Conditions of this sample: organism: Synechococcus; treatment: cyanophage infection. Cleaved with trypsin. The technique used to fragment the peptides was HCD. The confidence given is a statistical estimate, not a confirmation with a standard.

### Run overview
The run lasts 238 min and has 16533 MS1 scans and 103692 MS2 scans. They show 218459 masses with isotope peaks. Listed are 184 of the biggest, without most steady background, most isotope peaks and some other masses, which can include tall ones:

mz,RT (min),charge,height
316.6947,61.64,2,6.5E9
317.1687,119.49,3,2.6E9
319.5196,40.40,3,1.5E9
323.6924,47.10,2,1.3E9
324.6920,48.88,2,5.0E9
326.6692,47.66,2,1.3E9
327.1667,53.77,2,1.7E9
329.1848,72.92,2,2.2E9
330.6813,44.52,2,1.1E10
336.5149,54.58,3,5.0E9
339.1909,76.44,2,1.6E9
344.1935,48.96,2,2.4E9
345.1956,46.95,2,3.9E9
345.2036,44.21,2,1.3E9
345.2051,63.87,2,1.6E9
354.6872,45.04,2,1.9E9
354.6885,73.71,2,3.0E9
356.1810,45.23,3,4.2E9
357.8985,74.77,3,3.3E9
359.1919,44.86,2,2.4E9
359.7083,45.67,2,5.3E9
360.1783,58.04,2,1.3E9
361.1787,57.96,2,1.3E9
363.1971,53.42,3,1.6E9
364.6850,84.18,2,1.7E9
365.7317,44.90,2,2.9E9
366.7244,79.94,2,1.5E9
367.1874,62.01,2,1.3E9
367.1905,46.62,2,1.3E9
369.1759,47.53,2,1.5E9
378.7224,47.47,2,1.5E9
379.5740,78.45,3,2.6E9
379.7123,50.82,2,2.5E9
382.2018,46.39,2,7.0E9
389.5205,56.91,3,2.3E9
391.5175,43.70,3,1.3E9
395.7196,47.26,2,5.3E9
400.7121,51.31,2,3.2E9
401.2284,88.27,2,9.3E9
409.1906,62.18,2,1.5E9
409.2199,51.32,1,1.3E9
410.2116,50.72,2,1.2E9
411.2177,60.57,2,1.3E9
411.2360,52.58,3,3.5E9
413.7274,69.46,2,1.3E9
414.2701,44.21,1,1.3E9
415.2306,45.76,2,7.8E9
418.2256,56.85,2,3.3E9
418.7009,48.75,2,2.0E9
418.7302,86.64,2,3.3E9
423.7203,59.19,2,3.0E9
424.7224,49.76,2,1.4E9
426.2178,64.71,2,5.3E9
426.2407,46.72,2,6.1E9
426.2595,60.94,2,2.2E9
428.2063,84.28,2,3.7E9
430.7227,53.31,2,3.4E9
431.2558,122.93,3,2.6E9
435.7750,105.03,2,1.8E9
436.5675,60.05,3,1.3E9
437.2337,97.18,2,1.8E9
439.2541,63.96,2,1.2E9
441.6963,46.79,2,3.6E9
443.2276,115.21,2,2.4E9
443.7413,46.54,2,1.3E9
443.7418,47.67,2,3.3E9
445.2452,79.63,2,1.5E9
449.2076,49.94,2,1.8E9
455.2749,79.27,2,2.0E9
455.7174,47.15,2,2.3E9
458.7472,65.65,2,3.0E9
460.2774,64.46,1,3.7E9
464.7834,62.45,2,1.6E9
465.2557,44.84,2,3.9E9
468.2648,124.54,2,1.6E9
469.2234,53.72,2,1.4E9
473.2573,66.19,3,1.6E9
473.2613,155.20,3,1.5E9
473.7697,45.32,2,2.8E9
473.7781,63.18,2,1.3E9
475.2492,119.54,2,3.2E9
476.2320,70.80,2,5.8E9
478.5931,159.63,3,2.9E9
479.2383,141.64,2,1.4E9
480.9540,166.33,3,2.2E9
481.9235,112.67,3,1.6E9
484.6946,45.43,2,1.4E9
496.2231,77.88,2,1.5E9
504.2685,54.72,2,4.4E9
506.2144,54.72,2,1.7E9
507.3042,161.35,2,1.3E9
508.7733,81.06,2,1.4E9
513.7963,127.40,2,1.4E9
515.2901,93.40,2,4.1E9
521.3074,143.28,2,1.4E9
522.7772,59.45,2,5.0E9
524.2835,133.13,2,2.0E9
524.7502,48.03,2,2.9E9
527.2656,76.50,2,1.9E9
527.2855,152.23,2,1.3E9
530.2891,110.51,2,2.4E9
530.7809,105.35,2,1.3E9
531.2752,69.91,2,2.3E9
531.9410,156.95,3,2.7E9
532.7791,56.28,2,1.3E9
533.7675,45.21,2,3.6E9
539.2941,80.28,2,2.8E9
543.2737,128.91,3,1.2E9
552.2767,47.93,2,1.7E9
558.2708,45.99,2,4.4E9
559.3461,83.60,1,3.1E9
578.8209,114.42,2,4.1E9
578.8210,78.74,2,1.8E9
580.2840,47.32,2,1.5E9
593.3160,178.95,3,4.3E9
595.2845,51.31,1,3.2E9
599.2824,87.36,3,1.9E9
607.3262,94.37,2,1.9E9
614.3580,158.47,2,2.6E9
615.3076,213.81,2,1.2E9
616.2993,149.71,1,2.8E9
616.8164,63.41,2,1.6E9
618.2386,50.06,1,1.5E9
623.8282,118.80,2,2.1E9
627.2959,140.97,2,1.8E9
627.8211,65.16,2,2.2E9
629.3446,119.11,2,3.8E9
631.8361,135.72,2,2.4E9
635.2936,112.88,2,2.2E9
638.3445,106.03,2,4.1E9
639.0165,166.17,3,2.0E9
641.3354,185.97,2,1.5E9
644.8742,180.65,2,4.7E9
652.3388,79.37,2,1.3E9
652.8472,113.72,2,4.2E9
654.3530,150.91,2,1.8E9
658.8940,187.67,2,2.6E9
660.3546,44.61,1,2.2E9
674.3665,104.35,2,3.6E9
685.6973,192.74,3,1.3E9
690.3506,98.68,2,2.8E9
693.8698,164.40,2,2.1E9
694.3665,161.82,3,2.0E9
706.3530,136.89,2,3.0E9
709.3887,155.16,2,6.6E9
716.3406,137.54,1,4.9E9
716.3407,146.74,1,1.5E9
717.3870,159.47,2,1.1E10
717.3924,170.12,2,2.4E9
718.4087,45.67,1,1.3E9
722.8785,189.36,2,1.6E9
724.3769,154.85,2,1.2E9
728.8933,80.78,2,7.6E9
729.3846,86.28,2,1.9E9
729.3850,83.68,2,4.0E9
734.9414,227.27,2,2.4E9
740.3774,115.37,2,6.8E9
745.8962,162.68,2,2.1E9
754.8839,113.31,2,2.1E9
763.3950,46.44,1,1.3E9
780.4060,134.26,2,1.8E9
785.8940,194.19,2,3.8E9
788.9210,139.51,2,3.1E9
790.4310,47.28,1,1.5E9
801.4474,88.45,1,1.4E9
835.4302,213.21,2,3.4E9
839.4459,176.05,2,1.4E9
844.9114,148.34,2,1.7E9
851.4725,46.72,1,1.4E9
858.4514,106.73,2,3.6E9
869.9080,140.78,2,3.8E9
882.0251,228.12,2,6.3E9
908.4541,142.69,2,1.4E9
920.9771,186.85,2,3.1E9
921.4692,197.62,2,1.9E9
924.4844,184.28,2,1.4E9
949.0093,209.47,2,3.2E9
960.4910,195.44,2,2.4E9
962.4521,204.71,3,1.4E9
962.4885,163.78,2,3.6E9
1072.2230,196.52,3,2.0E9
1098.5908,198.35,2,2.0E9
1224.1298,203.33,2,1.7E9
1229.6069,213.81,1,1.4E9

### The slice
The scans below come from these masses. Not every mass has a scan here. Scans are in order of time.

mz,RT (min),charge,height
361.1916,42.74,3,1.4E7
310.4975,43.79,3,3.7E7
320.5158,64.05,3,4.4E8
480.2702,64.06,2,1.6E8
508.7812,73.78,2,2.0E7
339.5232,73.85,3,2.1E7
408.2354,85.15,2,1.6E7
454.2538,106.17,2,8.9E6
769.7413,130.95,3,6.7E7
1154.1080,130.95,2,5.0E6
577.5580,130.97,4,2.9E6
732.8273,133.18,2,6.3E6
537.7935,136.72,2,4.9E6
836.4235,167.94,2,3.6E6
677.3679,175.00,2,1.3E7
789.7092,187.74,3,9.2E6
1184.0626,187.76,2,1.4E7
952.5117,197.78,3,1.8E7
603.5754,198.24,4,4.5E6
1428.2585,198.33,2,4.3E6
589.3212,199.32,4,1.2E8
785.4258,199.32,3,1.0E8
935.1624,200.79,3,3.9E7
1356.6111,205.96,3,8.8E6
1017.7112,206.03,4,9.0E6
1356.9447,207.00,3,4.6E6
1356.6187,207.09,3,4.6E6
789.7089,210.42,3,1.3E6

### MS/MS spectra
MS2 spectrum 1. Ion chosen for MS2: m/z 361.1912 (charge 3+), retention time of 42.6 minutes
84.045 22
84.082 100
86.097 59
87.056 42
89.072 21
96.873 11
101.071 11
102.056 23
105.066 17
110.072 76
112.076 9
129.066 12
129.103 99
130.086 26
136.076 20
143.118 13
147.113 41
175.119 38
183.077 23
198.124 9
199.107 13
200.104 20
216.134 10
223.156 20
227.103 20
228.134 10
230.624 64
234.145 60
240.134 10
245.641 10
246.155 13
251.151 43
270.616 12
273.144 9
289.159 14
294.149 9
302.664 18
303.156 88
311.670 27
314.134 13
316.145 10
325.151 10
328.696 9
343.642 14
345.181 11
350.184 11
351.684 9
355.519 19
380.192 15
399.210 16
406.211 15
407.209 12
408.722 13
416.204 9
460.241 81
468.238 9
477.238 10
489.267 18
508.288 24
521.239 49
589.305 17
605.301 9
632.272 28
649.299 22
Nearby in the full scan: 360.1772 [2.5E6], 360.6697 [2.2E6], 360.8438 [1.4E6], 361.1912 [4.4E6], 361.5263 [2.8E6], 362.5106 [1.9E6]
Fragment matches:
84.045 imm E-H2O
84.082 imm K-NH3
86.097 imm L/I
87.056 imm N
102.056 imm E
110.072 imm H
129.103 y1-H2O
130.086 y1-NH3
147.113 y1
199.107 internal PE-CO
216.134 y2-H2O
223.156 a2
227.103 internal PE
230.624 y4²⁺
234.145 y2
245.641 b4-H2O²⁺
251.151 b2
302.664 b5-H2O²⁺
303.156 b5-NH3²⁺
311.670 b5²⁺
314.134 internal PES
345.181 y3-H2O
351.684 b6-NH3²⁺
355.519 parent-NH3³⁺
380.192 b3
407.209 y7-H2O²⁺
416.204 b7-NH3²⁺
460.241 y4
468.238 b8²⁺
508.288 b4
605.301 b5-NH3
Putative peptide: HLEKNPESK
Confidence: probable

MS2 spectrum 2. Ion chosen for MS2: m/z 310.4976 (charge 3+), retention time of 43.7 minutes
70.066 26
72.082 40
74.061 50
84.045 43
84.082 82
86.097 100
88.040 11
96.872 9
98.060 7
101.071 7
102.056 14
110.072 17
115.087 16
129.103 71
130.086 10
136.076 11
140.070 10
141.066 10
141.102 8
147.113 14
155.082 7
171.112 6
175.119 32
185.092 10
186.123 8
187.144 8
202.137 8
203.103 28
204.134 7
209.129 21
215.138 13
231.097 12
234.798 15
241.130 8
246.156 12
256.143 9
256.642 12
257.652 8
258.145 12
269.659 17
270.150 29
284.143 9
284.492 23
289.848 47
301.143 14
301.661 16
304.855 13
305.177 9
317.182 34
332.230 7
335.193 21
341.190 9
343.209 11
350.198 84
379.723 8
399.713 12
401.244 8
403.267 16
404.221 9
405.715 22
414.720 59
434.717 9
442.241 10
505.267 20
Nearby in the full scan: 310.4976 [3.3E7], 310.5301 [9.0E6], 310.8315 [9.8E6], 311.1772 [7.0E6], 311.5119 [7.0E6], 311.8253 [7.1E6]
Fragment matches:
72.082 imm V
74.061 y1²⁺
84.045 imm E-H2O
84.082 imm K-NH3
101.071 imm Q
102.056 imm E
110.072 imm H
129.103 y1-H2O
130.086 y1-NH3
147.113 y1
185.092 b2-H2O
203.103 b2
256.642 y4²⁺
405.715 y7-H2O²⁺
414.720 y7²⁺
Putative peptide: TTQSVEHK
Confidence: unlikely

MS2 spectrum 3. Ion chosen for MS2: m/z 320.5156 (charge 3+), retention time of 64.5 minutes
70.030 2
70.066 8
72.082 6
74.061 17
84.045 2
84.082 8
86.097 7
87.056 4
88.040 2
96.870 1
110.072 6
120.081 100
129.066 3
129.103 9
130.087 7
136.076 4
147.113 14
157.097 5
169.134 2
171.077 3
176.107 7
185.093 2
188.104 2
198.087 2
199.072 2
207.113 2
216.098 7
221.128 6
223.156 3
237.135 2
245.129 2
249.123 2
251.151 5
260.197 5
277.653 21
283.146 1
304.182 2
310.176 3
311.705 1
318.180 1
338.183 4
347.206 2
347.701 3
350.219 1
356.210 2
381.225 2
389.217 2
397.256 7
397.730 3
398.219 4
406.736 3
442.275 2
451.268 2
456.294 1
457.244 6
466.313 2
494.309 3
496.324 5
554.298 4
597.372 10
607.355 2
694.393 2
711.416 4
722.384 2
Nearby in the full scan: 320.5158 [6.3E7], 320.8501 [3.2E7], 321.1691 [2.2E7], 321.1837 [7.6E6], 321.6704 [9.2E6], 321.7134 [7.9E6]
Fragment matches:
72.082 imm V
74.061 y1²⁺
84.082 imm K-NH3
86.097 imm L/I
87.056 imm N
110.072 imm H
120.081 imm F
129.103 y1-H2O
130.087 y1-NH3
147.113 y1
188.104 internal TN-CO
198.087 internal TN-H2O
216.098 internal TN
221.128 a2
223.156 internal HI-CO
237.135 internal VH
249.123 b2
251.151 internal HI
260.197 y2
338.183 internal TVH
347.206 y6-H2O²⁺
347.701 y6-NH3²⁺
350.219 internal VHI
356.210 y6²⁺
397.256 y3
397.730 y7-H2O²⁺
406.736 y7²⁺
451.268 internal TVHI
496.324 y4
597.372 y5
694.393 y6-NH3
711.416 y6
Putative peptide: FTNTVHIK
Confidence: confident

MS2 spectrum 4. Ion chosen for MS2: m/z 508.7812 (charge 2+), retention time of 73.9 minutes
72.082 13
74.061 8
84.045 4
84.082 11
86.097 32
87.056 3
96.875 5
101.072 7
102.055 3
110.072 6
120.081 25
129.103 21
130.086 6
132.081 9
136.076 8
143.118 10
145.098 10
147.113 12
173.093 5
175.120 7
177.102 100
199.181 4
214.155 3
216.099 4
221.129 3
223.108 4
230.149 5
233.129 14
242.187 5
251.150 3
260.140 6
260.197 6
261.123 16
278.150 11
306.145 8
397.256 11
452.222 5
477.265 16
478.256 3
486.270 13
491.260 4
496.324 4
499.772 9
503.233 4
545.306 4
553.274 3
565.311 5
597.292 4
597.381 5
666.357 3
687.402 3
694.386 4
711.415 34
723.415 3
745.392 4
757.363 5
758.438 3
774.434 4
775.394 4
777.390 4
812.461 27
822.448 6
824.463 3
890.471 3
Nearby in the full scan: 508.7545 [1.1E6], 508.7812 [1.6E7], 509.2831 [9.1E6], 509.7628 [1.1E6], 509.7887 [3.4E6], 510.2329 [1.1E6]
Compared with scan 3, this peptide measures about 57.02 Da heavier. Shared peaks include that scan's y1, y2, y3, y4 and y6. Shifted by that mass: scan 3's b2 to 306.145.
Fragment matches:
72.082 imm V
74.061 imm T
84.082 imm K-NH3
86.097 imm L/I
87.056 imm N
110.072 imm H
120.081 imm F
129.103 y1-H2O
130.086 y1-NH3
147.113 y1
177.102 a1
216.099 internal TN
242.187 y2-H2O
251.150 internal HI
260.197 y2
278.150 a2
306.145 b2
397.256 y3
452.222 internal NTVH
496.324 y4
499.772 parent-H2O²⁺
694.386 y6-NH3
711.415 y6
757.363 b6
812.461 y7
Putative peptide: [Carbamidomethyl]-FTNTVHIK
Confidence: probable

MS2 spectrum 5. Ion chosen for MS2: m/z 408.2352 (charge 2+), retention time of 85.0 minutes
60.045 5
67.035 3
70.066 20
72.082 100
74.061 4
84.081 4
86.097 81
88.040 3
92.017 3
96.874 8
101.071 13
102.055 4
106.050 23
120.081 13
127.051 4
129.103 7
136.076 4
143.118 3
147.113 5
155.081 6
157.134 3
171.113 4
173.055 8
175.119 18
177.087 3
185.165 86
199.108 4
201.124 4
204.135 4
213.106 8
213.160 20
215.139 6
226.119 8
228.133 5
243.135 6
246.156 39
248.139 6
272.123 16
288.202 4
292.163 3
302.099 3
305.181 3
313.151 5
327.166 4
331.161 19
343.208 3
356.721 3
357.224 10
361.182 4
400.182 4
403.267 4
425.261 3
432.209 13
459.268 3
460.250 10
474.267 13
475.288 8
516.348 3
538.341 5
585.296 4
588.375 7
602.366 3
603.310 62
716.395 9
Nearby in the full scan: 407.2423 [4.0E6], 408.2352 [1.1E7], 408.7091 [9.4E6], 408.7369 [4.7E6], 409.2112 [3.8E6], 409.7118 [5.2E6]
Fragment matches:
72.082 imm V
86.097 imm L/I
102.055 imm E
143.118 internal GL-CO
171.113 internal GL
175.119 y1
185.165 a2
213.160 b2
288.202 y2
474.267 y4
585.296 y5-H2O
603.310 y5
Putative peptide: LVEEGLR
Confidence: probable

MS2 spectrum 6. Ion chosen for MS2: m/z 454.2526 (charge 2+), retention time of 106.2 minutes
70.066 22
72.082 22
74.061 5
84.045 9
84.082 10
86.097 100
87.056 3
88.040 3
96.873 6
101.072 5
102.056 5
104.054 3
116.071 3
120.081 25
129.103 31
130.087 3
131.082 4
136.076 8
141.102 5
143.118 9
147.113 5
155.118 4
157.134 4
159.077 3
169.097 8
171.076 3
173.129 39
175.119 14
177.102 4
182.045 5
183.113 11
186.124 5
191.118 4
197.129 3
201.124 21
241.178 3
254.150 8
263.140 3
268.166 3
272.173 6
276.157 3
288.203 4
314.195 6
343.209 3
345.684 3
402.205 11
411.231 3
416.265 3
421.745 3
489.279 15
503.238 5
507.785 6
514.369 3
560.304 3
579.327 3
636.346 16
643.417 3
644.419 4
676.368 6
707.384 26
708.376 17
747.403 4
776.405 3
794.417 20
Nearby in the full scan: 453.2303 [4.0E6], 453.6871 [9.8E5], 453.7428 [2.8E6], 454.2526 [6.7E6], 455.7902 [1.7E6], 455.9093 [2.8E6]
Fragment matches:
86.097 imm L/I
87.056 imm N
120.081 imm F
131.082 internal SA-CO
159.077 internal SA
173.129 a2
175.119 y1
183.113 b2-H2O
201.124 b2
254.150 b3-H2O
288.203 y2
345.684 y6-NH3²⁺
489.279 y4
636.346 y5
707.384 y6
776.405 y7-H2O
794.417 y7
Putative peptide: LSAFSNIR
Confidence: probable

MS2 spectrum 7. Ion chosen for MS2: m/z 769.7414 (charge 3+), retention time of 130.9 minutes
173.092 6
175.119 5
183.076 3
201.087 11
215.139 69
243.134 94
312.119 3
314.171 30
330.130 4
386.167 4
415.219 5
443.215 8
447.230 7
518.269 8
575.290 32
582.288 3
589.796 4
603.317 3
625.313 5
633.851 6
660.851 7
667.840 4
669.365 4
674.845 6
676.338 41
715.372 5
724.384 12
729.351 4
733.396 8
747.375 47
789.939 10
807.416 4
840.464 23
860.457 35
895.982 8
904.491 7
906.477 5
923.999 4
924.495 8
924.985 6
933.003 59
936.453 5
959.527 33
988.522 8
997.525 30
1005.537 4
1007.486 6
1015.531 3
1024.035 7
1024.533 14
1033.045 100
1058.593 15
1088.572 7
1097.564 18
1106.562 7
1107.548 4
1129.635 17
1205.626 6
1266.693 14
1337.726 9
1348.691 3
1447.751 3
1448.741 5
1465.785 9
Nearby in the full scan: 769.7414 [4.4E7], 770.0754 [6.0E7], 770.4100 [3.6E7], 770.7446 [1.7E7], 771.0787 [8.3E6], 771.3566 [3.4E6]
Fragment matches:
173.092 internal AT
175.119 y1
183.076 internal EA-H2O
201.087 internal EA
215.139 a2
243.134 b2
312.119 internal EAE-H2O
314.171 b3
330.130 internal EAE
386.167 internal AEGQ
415.219 a4
443.215 b4
447.230 y4
518.269 y5
575.290 y6
589.796 b11²⁺
625.313 b12²⁺
633.851 y13²⁺
660.851 y14-NH3²⁺
669.365 y14²⁺
674.845 b13²⁺
676.338 y7
715.372 b14-H2O²⁺
724.384 b14²⁺
733.396 y15²⁺
747.375 y8
789.939 y16²⁺
840.464 y17²⁺
860.457 y9
895.982 y18-NH3²⁺
904.491 y18²⁺
923.999 y19-H2O²⁺
924.495 y19-NH3²⁺
933.003 y19²⁺
959.527 y10
988.522 y20-H2O²⁺
997.525 y20²⁺
1024.035 y21-H2O²⁺
1024.533 y21-NH3²⁺
1033.045 y21²⁺
1058.593 y11
1097.564 y22²⁺
1129.635 y12
1266.693 y13
1337.726 y14
1348.691 b13
1447.751 b14
1465.785 y15
Putative peptide: IEAEGQTIQAHAVVIATGASANR
Confidence: confident

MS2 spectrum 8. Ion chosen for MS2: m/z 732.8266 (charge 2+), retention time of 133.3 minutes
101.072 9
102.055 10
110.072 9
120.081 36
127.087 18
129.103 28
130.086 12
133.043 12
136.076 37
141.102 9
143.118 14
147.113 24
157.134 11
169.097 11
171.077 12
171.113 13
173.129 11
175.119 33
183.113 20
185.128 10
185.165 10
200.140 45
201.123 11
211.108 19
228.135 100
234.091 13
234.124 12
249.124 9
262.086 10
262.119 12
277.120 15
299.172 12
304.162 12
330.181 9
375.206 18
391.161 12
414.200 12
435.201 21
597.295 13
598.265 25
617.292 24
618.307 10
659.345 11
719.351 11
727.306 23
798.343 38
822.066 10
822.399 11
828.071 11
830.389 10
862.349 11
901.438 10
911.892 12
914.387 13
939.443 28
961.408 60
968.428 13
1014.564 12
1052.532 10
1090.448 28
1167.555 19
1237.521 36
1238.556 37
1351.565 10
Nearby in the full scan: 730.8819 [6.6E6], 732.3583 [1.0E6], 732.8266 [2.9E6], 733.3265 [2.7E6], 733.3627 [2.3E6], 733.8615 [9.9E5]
Fragment matches:
101.072 imm Q
102.055 imm E
120.081 imm F
129.103 y1-H2O
130.086 y1-NH3
133.043 imm C(cam)
136.076 imm Y
147.113 y1
200.140 a2
211.108 b2-NH3
228.135 b2
234.124 internal NF-CO
249.124 internal FE-CO
262.119 internal NF
277.120 internal FE
375.206 b3
391.161 y6-NH3²⁺
435.201 y3
598.265 y4
727.306 y5
798.343 y6
961.408 y7
1090.448 y8
1237.521 y9
1351.565 y10
Putative peptide: INFEYAEYC[Carbamidomethyl]QK
Confidence: confident

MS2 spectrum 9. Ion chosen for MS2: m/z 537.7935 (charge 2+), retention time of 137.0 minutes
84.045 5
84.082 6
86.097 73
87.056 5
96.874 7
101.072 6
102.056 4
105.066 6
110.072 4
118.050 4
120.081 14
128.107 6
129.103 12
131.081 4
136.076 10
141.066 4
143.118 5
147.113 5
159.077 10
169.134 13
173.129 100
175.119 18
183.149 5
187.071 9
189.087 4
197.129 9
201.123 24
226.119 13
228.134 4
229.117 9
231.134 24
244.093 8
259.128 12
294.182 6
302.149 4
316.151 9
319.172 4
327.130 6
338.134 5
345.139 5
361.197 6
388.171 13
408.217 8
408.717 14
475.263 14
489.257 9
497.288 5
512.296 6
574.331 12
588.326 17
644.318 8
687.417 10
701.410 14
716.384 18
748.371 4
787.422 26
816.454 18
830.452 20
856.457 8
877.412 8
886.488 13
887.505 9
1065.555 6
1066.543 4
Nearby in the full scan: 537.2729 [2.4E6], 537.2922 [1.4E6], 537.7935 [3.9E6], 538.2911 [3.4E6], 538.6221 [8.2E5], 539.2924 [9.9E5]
Fragment matches:
84.045 imm E-H2O
86.097 imm L/I
101.072 imm Q
102.056 imm E
175.119 y1
226.119 b3-H2O
316.151 internal SVE
361.197 y2
489.257 y3
588.326 y4
701.410 y5
830.452 y6
Putative peptide: GSVELVQWR picked at isotope +1
Confidence: confident

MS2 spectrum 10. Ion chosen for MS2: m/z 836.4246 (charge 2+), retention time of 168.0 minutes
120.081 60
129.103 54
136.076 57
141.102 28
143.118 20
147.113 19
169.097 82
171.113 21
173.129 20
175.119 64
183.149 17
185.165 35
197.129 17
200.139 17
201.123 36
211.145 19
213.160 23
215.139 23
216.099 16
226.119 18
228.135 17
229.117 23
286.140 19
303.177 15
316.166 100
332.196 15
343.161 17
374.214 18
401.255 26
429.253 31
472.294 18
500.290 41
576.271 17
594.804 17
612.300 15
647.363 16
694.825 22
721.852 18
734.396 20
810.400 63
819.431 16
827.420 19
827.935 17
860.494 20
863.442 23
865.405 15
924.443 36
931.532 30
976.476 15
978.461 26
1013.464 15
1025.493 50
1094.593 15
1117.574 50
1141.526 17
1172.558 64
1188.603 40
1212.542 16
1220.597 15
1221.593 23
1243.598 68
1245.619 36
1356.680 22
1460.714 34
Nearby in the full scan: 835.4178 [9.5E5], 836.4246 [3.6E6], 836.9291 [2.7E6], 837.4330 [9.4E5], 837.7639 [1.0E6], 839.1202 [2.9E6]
Fragment matches:
120.081 imm F
129.103 y1-H2O
136.076 imm Y
141.102 a2
147.113 y1
169.097 b2
216.099 internal TN
316.166 b3
332.196 internal AFL
401.255 a4
429.253 b4
472.294 a5
500.290 b5
612.300 y5
810.400 y7
827.420 parent-H2O²⁺
924.443 y8
1025.493 y9
1172.558 y10
1243.598 y11
1356.680 y12
Putative peptide: PAFLAFTNPTTNSYK
Confidence: confident

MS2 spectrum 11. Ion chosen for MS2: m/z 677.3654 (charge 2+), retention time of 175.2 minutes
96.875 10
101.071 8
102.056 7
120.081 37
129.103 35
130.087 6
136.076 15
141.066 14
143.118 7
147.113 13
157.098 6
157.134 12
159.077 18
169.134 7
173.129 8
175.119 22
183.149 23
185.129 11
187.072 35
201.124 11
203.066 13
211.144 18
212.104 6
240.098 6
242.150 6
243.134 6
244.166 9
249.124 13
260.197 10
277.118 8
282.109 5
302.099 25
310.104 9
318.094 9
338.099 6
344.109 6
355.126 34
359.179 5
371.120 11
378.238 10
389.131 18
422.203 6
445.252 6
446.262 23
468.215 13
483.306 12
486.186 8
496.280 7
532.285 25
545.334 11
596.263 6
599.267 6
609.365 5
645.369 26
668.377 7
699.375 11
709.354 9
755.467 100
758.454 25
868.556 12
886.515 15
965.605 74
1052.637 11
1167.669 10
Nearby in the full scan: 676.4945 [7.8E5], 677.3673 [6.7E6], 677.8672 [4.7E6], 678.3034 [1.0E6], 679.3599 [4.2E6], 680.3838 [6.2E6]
Fragment matches:
102.056 imm E
129.103 y1-H2O
130.087 y1-NH3
147.113 y1
157.098 internal VG
159.077 a2
183.149 internal PL-CO
187.072 b2
203.066 internal DS
211.144 internal PL
243.134 internal EL
260.197 y2
302.099 b3
318.094 internal DDS
371.120 b4-H2O
378.238 y7²⁺
389.131 b4
446.262 y4
483.306 y9²⁺
486.186 b5
496.280 internal PLVGE
545.334 y5
599.267 b6
609.365 internal PLVGEL
755.467 y7
868.556 y8
965.605 y9
1052.637 y10
1167.669 y11
Putative peptide: ADDSPLPLVGELK
Confidence: confident

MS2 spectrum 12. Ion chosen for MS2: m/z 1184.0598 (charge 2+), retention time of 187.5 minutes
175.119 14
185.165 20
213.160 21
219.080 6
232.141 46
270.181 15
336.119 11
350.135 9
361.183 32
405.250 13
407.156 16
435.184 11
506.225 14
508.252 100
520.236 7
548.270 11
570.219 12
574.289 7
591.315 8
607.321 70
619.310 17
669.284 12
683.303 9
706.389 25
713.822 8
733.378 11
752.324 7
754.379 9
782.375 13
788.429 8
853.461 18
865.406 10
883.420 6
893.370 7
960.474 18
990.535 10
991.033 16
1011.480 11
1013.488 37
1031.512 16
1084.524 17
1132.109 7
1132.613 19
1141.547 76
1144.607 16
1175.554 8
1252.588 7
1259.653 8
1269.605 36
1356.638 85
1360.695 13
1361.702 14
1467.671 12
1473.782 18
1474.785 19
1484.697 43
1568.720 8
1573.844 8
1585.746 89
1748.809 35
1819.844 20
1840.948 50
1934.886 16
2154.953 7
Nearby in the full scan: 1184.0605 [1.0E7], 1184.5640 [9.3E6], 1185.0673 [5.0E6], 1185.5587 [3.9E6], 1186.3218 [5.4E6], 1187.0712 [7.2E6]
Fragment matches:
175.119 y1
185.165 a2
213.160 b2
232.141 y2
270.181 b3
336.119 internal GYD
350.135 internal YDA
361.183 y3
407.156 internal GYDA
435.184 internal VGYD
508.252 y4
548.270 b5
591.315 a6
607.321 y5
619.310 b6
706.389 y6
754.379 a7
782.375 b7
853.461 y7
865.406 b8-H2O
883.420 b8
1011.480 b9
1013.488 y8
1084.524 y9
1141.547 y10
1175.554 parent-NH3²⁺
1252.588 y11-NH3
1269.605 y11
1356.638 y12
1467.671 y13-NH3
1484.697 y13
1568.720 y14-NH3
1585.746 y14
1748.809 y15
1819.844 y16
1934.886 y17
2154.953 y19
Putative peptide: IVGYDAYTQSQGAC[Carbamidomethyl]FVVFEGR
Confidence: confident

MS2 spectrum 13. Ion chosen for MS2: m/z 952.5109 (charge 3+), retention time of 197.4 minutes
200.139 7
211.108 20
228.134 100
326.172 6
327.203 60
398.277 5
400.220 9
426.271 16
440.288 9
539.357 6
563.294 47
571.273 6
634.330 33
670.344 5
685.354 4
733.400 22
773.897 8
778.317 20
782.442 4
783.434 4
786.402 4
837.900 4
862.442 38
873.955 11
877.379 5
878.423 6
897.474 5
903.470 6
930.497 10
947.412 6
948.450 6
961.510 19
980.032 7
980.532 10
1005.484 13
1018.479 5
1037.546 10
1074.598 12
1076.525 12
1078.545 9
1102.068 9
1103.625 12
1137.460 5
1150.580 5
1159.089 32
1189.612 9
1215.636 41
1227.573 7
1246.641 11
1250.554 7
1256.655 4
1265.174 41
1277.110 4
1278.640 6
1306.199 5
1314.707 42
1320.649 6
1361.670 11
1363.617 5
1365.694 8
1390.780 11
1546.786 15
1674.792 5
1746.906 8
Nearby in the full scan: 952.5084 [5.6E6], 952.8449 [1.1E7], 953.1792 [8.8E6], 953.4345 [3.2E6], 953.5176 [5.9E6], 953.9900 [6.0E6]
Fragment matches:
200.139 a2
211.108 b2-NH3
228.134 b2
327.203 b3
398.277 a4
426.271 b4
440.288 internal QVVL
539.357 b5
563.294 y5
634.330 y6
733.400 y7
773.897 y15²⁺
782.442 b7
862.442 y8
873.955 y17²⁺
897.474 b8
930.497 y18²⁺
961.510 y9
980.032 y19²⁺
980.532 y19²⁺+i
1037.546 y20²⁺
1074.598 y10
1102.068 y21²⁺
1150.580 y22-NH3²⁺
1159.089 y22²⁺
1189.612 y11
1215.636 y23²⁺
1246.641 y12
1256.655 y24-NH3²⁺
1265.174 y24²⁺
1314.707 y25²⁺
1361.670 y13
1546.786 y15
1746.906 y17
Putative peptide: VQVVLNEDVLSLGKDGDLVEVAPGYAR
Confidence: confident

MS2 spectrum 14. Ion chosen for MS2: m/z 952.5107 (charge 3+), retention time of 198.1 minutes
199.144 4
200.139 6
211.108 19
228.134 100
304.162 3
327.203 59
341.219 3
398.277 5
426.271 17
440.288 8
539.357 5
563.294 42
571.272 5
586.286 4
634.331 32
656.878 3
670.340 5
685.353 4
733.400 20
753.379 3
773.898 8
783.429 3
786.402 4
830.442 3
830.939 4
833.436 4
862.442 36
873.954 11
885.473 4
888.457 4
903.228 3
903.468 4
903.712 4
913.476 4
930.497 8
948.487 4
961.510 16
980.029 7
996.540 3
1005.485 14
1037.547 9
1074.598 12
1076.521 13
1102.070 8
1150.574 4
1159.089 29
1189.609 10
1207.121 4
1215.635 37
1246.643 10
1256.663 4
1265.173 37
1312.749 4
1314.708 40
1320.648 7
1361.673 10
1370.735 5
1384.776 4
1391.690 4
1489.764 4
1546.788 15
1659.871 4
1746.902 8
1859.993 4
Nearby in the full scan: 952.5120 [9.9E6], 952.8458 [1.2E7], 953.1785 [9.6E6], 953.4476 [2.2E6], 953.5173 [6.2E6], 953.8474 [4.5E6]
Same precursor as scan 13. Recurring here: that scan's y18²⁺, y19²⁺, y20²⁺, y21²⁺, y22²⁺, y23²⁺, y24²⁺ and y25²⁺.
Fragment matches:
199.144 internal VV
200.139 a2
211.108 b2-NH3
228.134 b2
327.203 b3
398.277 a4
426.271 b4
440.288 internal QVVL
539.357 b5
563.294 y5
634.331 y6
733.400 y7
773.898 y15²⁺
830.442 y16²⁺
830.939 y16²⁺+i
862.442 y8
873.954 y17²⁺
930.497 y18²⁺
961.510 y9
980.029 y19²⁺
996.540 b9
1037.547 y20²⁺
1074.598 y10
1102.070 y21²⁺
1150.574 y22-NH3²⁺
1159.089 y22²⁺
1207.121 y23-NH3²⁺
1215.635 y23²⁺
1246.643 y12
1256.663 y24-NH3²⁺
1265.173 y24²⁺
1314.708 y25²⁺
1361.673 y13
1489.764 y14
1546.788 y15
1659.871 y16
1746.902 y17
1859.993 y18
Putative peptide: VQVVLNEDVLSLGKDGDLVEVAPGYAR
Confidence: confident

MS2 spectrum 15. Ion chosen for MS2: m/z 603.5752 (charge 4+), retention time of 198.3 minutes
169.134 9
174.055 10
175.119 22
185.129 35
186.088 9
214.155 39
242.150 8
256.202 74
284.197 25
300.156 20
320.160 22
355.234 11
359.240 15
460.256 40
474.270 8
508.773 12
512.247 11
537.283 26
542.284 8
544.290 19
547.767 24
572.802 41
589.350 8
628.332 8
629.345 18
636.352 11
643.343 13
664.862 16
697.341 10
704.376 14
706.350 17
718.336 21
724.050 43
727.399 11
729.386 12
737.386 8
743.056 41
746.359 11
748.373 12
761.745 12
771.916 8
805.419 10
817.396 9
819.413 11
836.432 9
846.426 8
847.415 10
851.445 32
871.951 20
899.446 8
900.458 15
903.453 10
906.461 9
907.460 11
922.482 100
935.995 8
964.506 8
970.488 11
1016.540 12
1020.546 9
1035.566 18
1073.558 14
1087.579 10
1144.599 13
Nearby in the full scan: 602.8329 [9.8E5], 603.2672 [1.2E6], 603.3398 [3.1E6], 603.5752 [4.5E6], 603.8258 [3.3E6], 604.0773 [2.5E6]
Fragment matches:
175.119 y1
185.129 b2
242.150 internal IAG
300.156 b3
355.234 internal IAGL
359.240 y3
474.270 y4
508.773 y8²⁺
537.283 y9²⁺
542.284 b11²⁺
572.802 y10²⁺
629.345 y11²⁺
643.343 y18³⁺
664.862 y12²⁺
718.336 y6
729.386 y13²⁺
743.056 y21³⁺
900.458 y17²⁺
903.453 y7
964.506 y18²⁺
1016.540 y8
1073.558 y9
1144.599 y10
Putative peptide: ALDAIKAEAAEAIAGLK[Carbamidomethyl]EDDAIR
Confidence: likely

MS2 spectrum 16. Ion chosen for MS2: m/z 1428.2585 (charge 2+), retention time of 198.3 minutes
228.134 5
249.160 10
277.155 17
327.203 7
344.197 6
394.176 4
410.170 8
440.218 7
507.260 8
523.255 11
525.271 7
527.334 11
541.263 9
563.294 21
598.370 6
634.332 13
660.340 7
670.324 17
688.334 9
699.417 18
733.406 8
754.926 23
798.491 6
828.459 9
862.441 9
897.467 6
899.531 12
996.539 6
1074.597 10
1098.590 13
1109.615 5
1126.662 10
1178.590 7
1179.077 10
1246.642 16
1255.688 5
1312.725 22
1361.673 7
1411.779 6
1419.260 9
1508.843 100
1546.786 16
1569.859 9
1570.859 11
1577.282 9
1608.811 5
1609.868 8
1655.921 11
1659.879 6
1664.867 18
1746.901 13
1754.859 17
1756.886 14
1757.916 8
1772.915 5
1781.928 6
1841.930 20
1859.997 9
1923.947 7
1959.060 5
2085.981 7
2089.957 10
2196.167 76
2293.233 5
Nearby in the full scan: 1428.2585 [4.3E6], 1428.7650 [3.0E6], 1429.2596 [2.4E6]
Same neutral mass as scan 14, at another charge and at about the same time. Recurring here: scan 14's y8, y10, y12, y13, y15, y16, y17 and y18.
Fragment matches:
228.134 b2
327.203 b3
563.294 y5
634.332 y6
733.406 y7
862.441 y8
897.467 b8
996.539 b9
1074.597 y10
1109.615 b10
1246.642 y12
1361.673 y13
1419.260 parent-H2O²⁺
1546.786 y15
1609.868 b15
1659.879 y16
1746.901 y17
1781.928 b17
1859.997 y18
1959.060 y19
2293.233 b22
Putative peptide: VQVVLNEDVLSLGKDGDLVEVAPGYAR
Confidence: confident

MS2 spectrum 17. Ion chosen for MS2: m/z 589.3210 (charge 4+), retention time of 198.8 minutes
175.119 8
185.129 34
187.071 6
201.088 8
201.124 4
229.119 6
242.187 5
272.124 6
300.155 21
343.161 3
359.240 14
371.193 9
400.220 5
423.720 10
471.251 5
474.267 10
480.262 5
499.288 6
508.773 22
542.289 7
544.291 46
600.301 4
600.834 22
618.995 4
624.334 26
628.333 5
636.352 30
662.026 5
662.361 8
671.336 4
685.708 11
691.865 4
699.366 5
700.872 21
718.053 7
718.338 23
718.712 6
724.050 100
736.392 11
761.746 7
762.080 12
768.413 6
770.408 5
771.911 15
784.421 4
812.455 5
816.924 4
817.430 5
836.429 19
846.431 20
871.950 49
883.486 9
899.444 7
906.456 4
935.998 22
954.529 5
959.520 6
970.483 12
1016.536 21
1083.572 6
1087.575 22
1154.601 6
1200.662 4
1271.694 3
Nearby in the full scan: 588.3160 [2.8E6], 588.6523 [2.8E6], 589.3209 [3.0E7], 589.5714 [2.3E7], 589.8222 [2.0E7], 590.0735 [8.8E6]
Fragment matches:
175.119 y1
185.129 b2
187.071 internal DA
201.088 internal AE
201.124 internal LD-CO
229.119 internal LD
242.187 internal IK
272.124 internal AEA
300.155 b3
343.161 internal AEAA
359.240 y3
371.193 b4
400.220 internal KAEA
423.720 y7²⁺
474.267 y4
480.262 y8²⁺
508.773 y9²⁺
542.289 b11²⁺
544.291 y10²⁺
600.834 y11²⁺
624.334 y18³⁺
636.352 y12²⁺
662.026 y19³⁺
662.361 y19³⁺+i
685.708 y20³⁺
691.865 y13-H2O²⁺
700.872 y13²⁺
718.338 y6
724.050 y21³⁺
736.392 y14²⁺
761.746 y22³⁺
762.080 y22³⁺+i
771.911 y15²⁺
812.455 b8
836.429 y16²⁺
846.431 y7
871.950 y17²⁺
883.486 b9
935.998 y18²⁺
954.529 b10
959.520 y8
1016.536 y9
1083.572 b11
1087.575 y10
1154.601 b12
1200.662 y11
1271.694 y12
Putative peptide: ALDAIKAEAAEAIAGLKEDDAIR
Confidence: confident

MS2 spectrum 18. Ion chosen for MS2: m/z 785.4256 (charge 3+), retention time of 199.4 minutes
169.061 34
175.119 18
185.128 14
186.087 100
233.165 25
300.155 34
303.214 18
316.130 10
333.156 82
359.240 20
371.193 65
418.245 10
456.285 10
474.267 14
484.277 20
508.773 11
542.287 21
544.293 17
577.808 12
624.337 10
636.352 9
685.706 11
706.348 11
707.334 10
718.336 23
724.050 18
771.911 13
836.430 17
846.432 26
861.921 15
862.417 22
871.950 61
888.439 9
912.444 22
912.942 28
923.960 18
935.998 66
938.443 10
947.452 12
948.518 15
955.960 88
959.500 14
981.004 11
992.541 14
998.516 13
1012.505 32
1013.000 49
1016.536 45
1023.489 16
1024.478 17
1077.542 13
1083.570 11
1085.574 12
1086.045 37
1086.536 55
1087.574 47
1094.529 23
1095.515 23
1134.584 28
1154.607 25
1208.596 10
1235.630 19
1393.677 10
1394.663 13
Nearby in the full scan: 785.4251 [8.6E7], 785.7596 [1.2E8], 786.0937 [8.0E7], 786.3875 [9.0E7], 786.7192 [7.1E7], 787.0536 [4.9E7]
The same neutral mass as scan 17, at another charge. Recurring here: scan 17's y10²⁺, y12²⁺, y15²⁺, y16²⁺, y17²⁺, y18²⁺, y20³⁺ and y21³⁺.
Fragment matches:
175.119 y1
185.128 b2
300.155 b3
359.240 y3
371.193 b4
456.285 a5
474.267 y4
484.277 b5
508.773 y9²⁺
542.287 b11²⁺
544.293 y10²⁺
577.808 b12²⁺
636.352 y12²⁺
685.706 y20³⁺
718.336 y6
724.050 y21³⁺
771.911 y15²⁺
836.430 y16²⁺
846.432 y7
871.950 y17²⁺
935.998 y18²⁺
992.541 y19²⁺
998.516 b20²⁺
1016.536 y9
1083.570 b11
1085.574 y21²⁺
1087.574 y10
1154.607 b12
Putative peptide: ALDAIKAEAAEAIAGLKEDDAIR
Confidence: confident

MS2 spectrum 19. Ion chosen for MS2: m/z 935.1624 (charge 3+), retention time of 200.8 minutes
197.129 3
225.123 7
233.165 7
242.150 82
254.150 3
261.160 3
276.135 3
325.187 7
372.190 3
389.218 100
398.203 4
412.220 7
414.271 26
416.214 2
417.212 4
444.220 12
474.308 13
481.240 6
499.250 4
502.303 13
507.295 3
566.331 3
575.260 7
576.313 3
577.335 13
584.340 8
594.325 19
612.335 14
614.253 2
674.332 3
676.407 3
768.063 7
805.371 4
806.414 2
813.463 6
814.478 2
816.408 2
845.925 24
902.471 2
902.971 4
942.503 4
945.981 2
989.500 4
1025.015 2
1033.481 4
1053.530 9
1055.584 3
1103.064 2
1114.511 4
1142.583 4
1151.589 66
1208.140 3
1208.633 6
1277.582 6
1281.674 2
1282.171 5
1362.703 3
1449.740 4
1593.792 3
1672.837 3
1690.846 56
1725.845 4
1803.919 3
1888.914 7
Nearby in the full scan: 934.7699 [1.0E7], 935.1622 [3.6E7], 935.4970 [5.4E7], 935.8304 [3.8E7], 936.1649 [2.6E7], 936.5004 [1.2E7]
Fragment matches:
197.129 internal PV
225.123 b2-NH3
233.165 internal FI-CO
242.150 b2
254.150 internal PVG
261.160 internal FI
276.135 internal QF
325.187 internal PVGA
372.190 b3-NH3
389.218 b3
412.220 internal PVGAS
414.271 y4
417.212 internal VYPG
474.308 a4
499.250 internal PVGASS
502.303 b4
577.335 y5
676.407 y6
813.463 y7
845.925 y16²⁺
902.471 y17²⁺
902.971 y17²⁺+i
942.503 y8
945.981 y18²⁺
989.500 y19²⁺
1025.015 y20²⁺
1053.530 y21²⁺
1055.584 y9
1103.064 y22²⁺
1142.583 y23-H2O²⁺
1151.589 y23²⁺
1208.140 y24²⁺
1208.633 y24²⁺+i
1281.674 y25²⁺
1282.171 y25²⁺+i
1362.703 y12
1449.740 y13
1593.792 y15
1672.837 y16-H2O
1690.846 y16
1803.919 y17
Putative peptide: LQFIPVGASSLPGSSGSYLEHVYPGIK
Confidence: confident

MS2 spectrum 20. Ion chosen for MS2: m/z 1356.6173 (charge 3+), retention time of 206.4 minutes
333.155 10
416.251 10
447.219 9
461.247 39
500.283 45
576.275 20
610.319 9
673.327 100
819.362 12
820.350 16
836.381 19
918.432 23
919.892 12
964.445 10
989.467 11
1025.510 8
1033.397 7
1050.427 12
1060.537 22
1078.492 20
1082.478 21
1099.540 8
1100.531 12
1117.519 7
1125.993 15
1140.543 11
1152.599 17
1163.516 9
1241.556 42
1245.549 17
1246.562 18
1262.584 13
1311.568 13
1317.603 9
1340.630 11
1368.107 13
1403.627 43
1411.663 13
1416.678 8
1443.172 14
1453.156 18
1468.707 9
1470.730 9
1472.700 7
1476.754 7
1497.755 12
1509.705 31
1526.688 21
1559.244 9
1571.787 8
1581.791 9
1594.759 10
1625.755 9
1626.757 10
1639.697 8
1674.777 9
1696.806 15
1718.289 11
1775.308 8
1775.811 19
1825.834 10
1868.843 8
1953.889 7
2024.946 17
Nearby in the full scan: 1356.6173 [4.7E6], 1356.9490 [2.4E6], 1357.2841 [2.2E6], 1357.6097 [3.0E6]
Fragment matches:
333.155 b4
500.283 y4
820.350 y15²⁺
919.892 y17²⁺
1033.397 b11-NH3
1050.427 b11
1082.478 y20²⁺
1125.993 y21²⁺
1163.516 b12
1245.549 b13-NH3
1246.562 b13-NH3+i
1262.584 b13
1311.568 y24²⁺
1368.107 y25²⁺
1403.627 y26²⁺
1453.156 y27²⁺
1509.705 y28²⁺
1559.244 y29²⁺
1594.759 y30²⁺
1639.697 y15
1674.777 y31²⁺
1718.289 y32²⁺
1775.308 y33²⁺
1775.811 y33²⁺+i
Putative peptide: AGGFDANSC[Carbamidomethyl]AVLVALDQQSPDIAQGVDEADDHEGDPLDR
Confidence: probable

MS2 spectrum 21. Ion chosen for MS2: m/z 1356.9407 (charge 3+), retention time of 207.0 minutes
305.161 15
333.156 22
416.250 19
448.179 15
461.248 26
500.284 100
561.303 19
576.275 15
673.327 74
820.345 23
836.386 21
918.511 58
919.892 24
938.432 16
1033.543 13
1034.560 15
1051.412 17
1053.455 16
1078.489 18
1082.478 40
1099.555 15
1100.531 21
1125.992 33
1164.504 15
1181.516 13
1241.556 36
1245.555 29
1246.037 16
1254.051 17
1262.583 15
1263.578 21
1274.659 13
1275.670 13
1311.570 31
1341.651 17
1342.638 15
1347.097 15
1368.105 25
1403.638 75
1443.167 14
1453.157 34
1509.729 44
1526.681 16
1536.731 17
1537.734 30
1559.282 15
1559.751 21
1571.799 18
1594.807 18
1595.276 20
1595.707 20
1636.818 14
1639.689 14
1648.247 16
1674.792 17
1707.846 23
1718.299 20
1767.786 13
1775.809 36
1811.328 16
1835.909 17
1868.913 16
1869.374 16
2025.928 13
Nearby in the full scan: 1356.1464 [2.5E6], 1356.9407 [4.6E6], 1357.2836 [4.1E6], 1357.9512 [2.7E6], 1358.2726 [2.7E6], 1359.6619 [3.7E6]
Compared with scan 20, the neutral mass is about 0.97 Da heavier. The peaks in common include scan 20's y21²⁺, y24²⁺, y25²⁺, y26²⁺, y27²⁺, y28²⁺, y31²⁺ and y32²⁺. Shifted by that mass, divided by the ion's charge: scan 20's b11 to 1051.412, b12 to 1164.504, b13 to 1263.578, y33²⁺ to 1775.809.
Fragment matches:
305.161 a4
333.156 b4
448.179 b5
500.284 y4
820.345 y15²⁺
919.892 y17²⁺
938.432 y8
1051.412 b11
1053.455 y9
1082.478 y20²⁺
1125.992 y21²⁺
1164.504 b12
1181.516 y22-NH3²⁺
1245.555 b13-H2O
1254.051 y23²⁺
1263.578 b13
1311.570 y24²⁺
1368.105 y25²⁺
1403.638 y26²⁺
1453.157 y27²⁺
1509.729 y28²⁺
1639.689 y15
1674.792 y31²⁺
1718.299 y32²⁺
1775.809 y33²⁺
1811.328 y34²⁺
Putative peptide: AGGFDAN[Deamidated]SC[Carbamidomethyl]AVLVALDQQSPDIAQGVDEADDHEGDPLDR
Confidence: probable

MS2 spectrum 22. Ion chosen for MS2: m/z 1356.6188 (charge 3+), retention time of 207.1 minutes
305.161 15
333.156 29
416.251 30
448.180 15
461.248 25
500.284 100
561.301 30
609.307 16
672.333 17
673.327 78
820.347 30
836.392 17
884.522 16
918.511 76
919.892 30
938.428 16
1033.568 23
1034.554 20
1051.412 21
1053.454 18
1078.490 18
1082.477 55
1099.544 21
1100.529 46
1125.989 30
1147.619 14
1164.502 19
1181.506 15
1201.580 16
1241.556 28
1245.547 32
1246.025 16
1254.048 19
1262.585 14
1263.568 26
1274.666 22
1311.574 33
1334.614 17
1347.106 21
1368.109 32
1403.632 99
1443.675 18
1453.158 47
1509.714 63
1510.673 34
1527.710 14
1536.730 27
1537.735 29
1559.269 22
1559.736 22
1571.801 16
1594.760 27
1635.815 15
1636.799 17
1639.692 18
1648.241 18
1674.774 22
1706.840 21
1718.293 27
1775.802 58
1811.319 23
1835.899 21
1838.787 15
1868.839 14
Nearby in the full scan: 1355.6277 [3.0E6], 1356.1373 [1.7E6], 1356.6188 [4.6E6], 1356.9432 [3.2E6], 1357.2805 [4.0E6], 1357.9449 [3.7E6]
Same precursor as scan 20. Shared peaks include that scan's y24²⁺, y25²⁺, y26²⁺, y27²⁺, y28²⁺, y30²⁺, y31²⁺ and y32²⁺.
Fragment matches:
305.161 a4
333.156 b4
448.180 b5
500.284 y4
672.333 y6
820.347 y15²⁺
919.892 y17²⁺
938.428 y8
1053.454 y9
1082.477 y20²⁺
1125.989 y21²⁺
1181.506 y22-NH3²⁺
1245.547 b13-NH3
1254.048 y23²⁺
1262.585 b13
1311.574 y24²⁺
1368.109 y25²⁺
1403.632 y26²⁺
1453.158 y27²⁺
1509.714 y28²⁺
1594.760 y30²⁺
1639.692 y15
1674.774 y31²⁺
1718.293 y32²⁺
1775.802 b35-H2O²⁺
1838.787 y17
Putative peptide: AGGFDANSC[Carbamidomethyl]AVLVALDQQSPDIAQGVDEADDHEGDPLDR
Confidence: confident

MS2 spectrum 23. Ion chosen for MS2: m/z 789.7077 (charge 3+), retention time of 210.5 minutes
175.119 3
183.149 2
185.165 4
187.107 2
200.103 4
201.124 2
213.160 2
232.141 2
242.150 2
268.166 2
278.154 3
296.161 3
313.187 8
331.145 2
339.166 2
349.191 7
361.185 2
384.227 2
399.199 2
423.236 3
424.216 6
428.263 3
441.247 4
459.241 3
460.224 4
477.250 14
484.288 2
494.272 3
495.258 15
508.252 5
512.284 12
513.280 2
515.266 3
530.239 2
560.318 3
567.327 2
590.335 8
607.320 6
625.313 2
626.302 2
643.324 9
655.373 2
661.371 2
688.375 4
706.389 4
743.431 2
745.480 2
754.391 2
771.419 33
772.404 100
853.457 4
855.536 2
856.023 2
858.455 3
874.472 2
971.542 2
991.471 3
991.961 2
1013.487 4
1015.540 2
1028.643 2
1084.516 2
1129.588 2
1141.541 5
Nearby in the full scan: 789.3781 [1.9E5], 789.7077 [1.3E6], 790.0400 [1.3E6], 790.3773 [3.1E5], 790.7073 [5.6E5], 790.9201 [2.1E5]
Same neutral mass as scan 12, in a different charge state, but 23 min later. The peaks in common include scan 12's y3, y4, y5, y6, y7, y8, y9 and y10.
Fragment matches:
175.119 y1
185.165 a2
213.160 b2
232.141 y2
361.185 y3
508.252 y4
607.320 y5
626.302 y11-H2O²⁺
688.375 y6-H2O
706.389 y6
853.457 y7
1013.487 y8
1084.516 y9
1141.541 y10
Putative peptide: IVGYDAYTQSQGAC[Carbamidomethyl]FVVFEGR
Confidence: probable

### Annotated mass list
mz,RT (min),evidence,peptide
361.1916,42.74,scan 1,HLEKNPESK
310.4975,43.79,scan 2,TTQSVEHK (only a guess)
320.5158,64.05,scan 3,FTNTVHIK
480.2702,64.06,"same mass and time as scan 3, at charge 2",FTNTVHIK
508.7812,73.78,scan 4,[Carbamidomethyl]-FTNTVHIK
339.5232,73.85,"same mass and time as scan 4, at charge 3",[Carbamidomethyl]-FTNTVHIK
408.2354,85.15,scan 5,LVEEGLR
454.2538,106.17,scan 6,LSAFSNIR
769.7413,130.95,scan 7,IEAEGQTIQAHAVVIATGASANR
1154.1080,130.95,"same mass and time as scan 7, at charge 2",IEAEGQTIQAHAVVIATGASANR
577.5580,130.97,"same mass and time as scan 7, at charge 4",IEAEGQTIQAHAVVIATGASANR
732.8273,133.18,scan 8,INFEYAEYC[Carbamidomethyl]QK
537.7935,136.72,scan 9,GSVELVQWR picked at isotope +1
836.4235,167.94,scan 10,PAFLAFTNPTTNSYK
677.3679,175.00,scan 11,ADDSPLPLVGELK
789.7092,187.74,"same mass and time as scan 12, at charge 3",IVGYDAYTQSQGAC[Carbamidomethyl]FVVFEGR
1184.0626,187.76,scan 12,IVGYDAYTQSQGAC[Carbamidomethyl]FVVFEGR
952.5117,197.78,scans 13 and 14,VQVVLNEDVLSLGKDGDLVEVAPGYAR
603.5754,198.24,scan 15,ALDAIKAEAAEAIAGLK[Carbamidomethyl]EDDAIR (uncertain)
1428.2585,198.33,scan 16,VQVVLNEDVLSLGKDGDLVEVAPGYAR
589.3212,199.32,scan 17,ALDAIKAEAAEAIAGLKEDDAIR
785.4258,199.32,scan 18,ALDAIKAEAAEAIAGLKEDDAIR
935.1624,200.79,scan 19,LQFIPVGASSLPGSSGSYLEHVYPGIK
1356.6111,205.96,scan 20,AGGFDANSC[Carbamidomethyl]AVLVALDQQSPDIAQGVDEADDHEGDPLDR
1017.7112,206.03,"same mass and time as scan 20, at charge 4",AGGFDANSC[Carbamidomethyl]AVLVALDQQSPDIAQGVDEADDHEGDPLDR
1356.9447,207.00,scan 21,AGGFDAN[Deamidated]SC[Carbamidomethyl]AVLVALDQQSPDIAQGVDEADDHEGDPLDR
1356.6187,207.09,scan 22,AGGFDANSC[Carbamidomethyl]AVLVALDQQSPDIAQGVDEADDHEGDPLDR
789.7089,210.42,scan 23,IVGYDAYTQSQGAC[Carbamidomethyl]FVVFEGR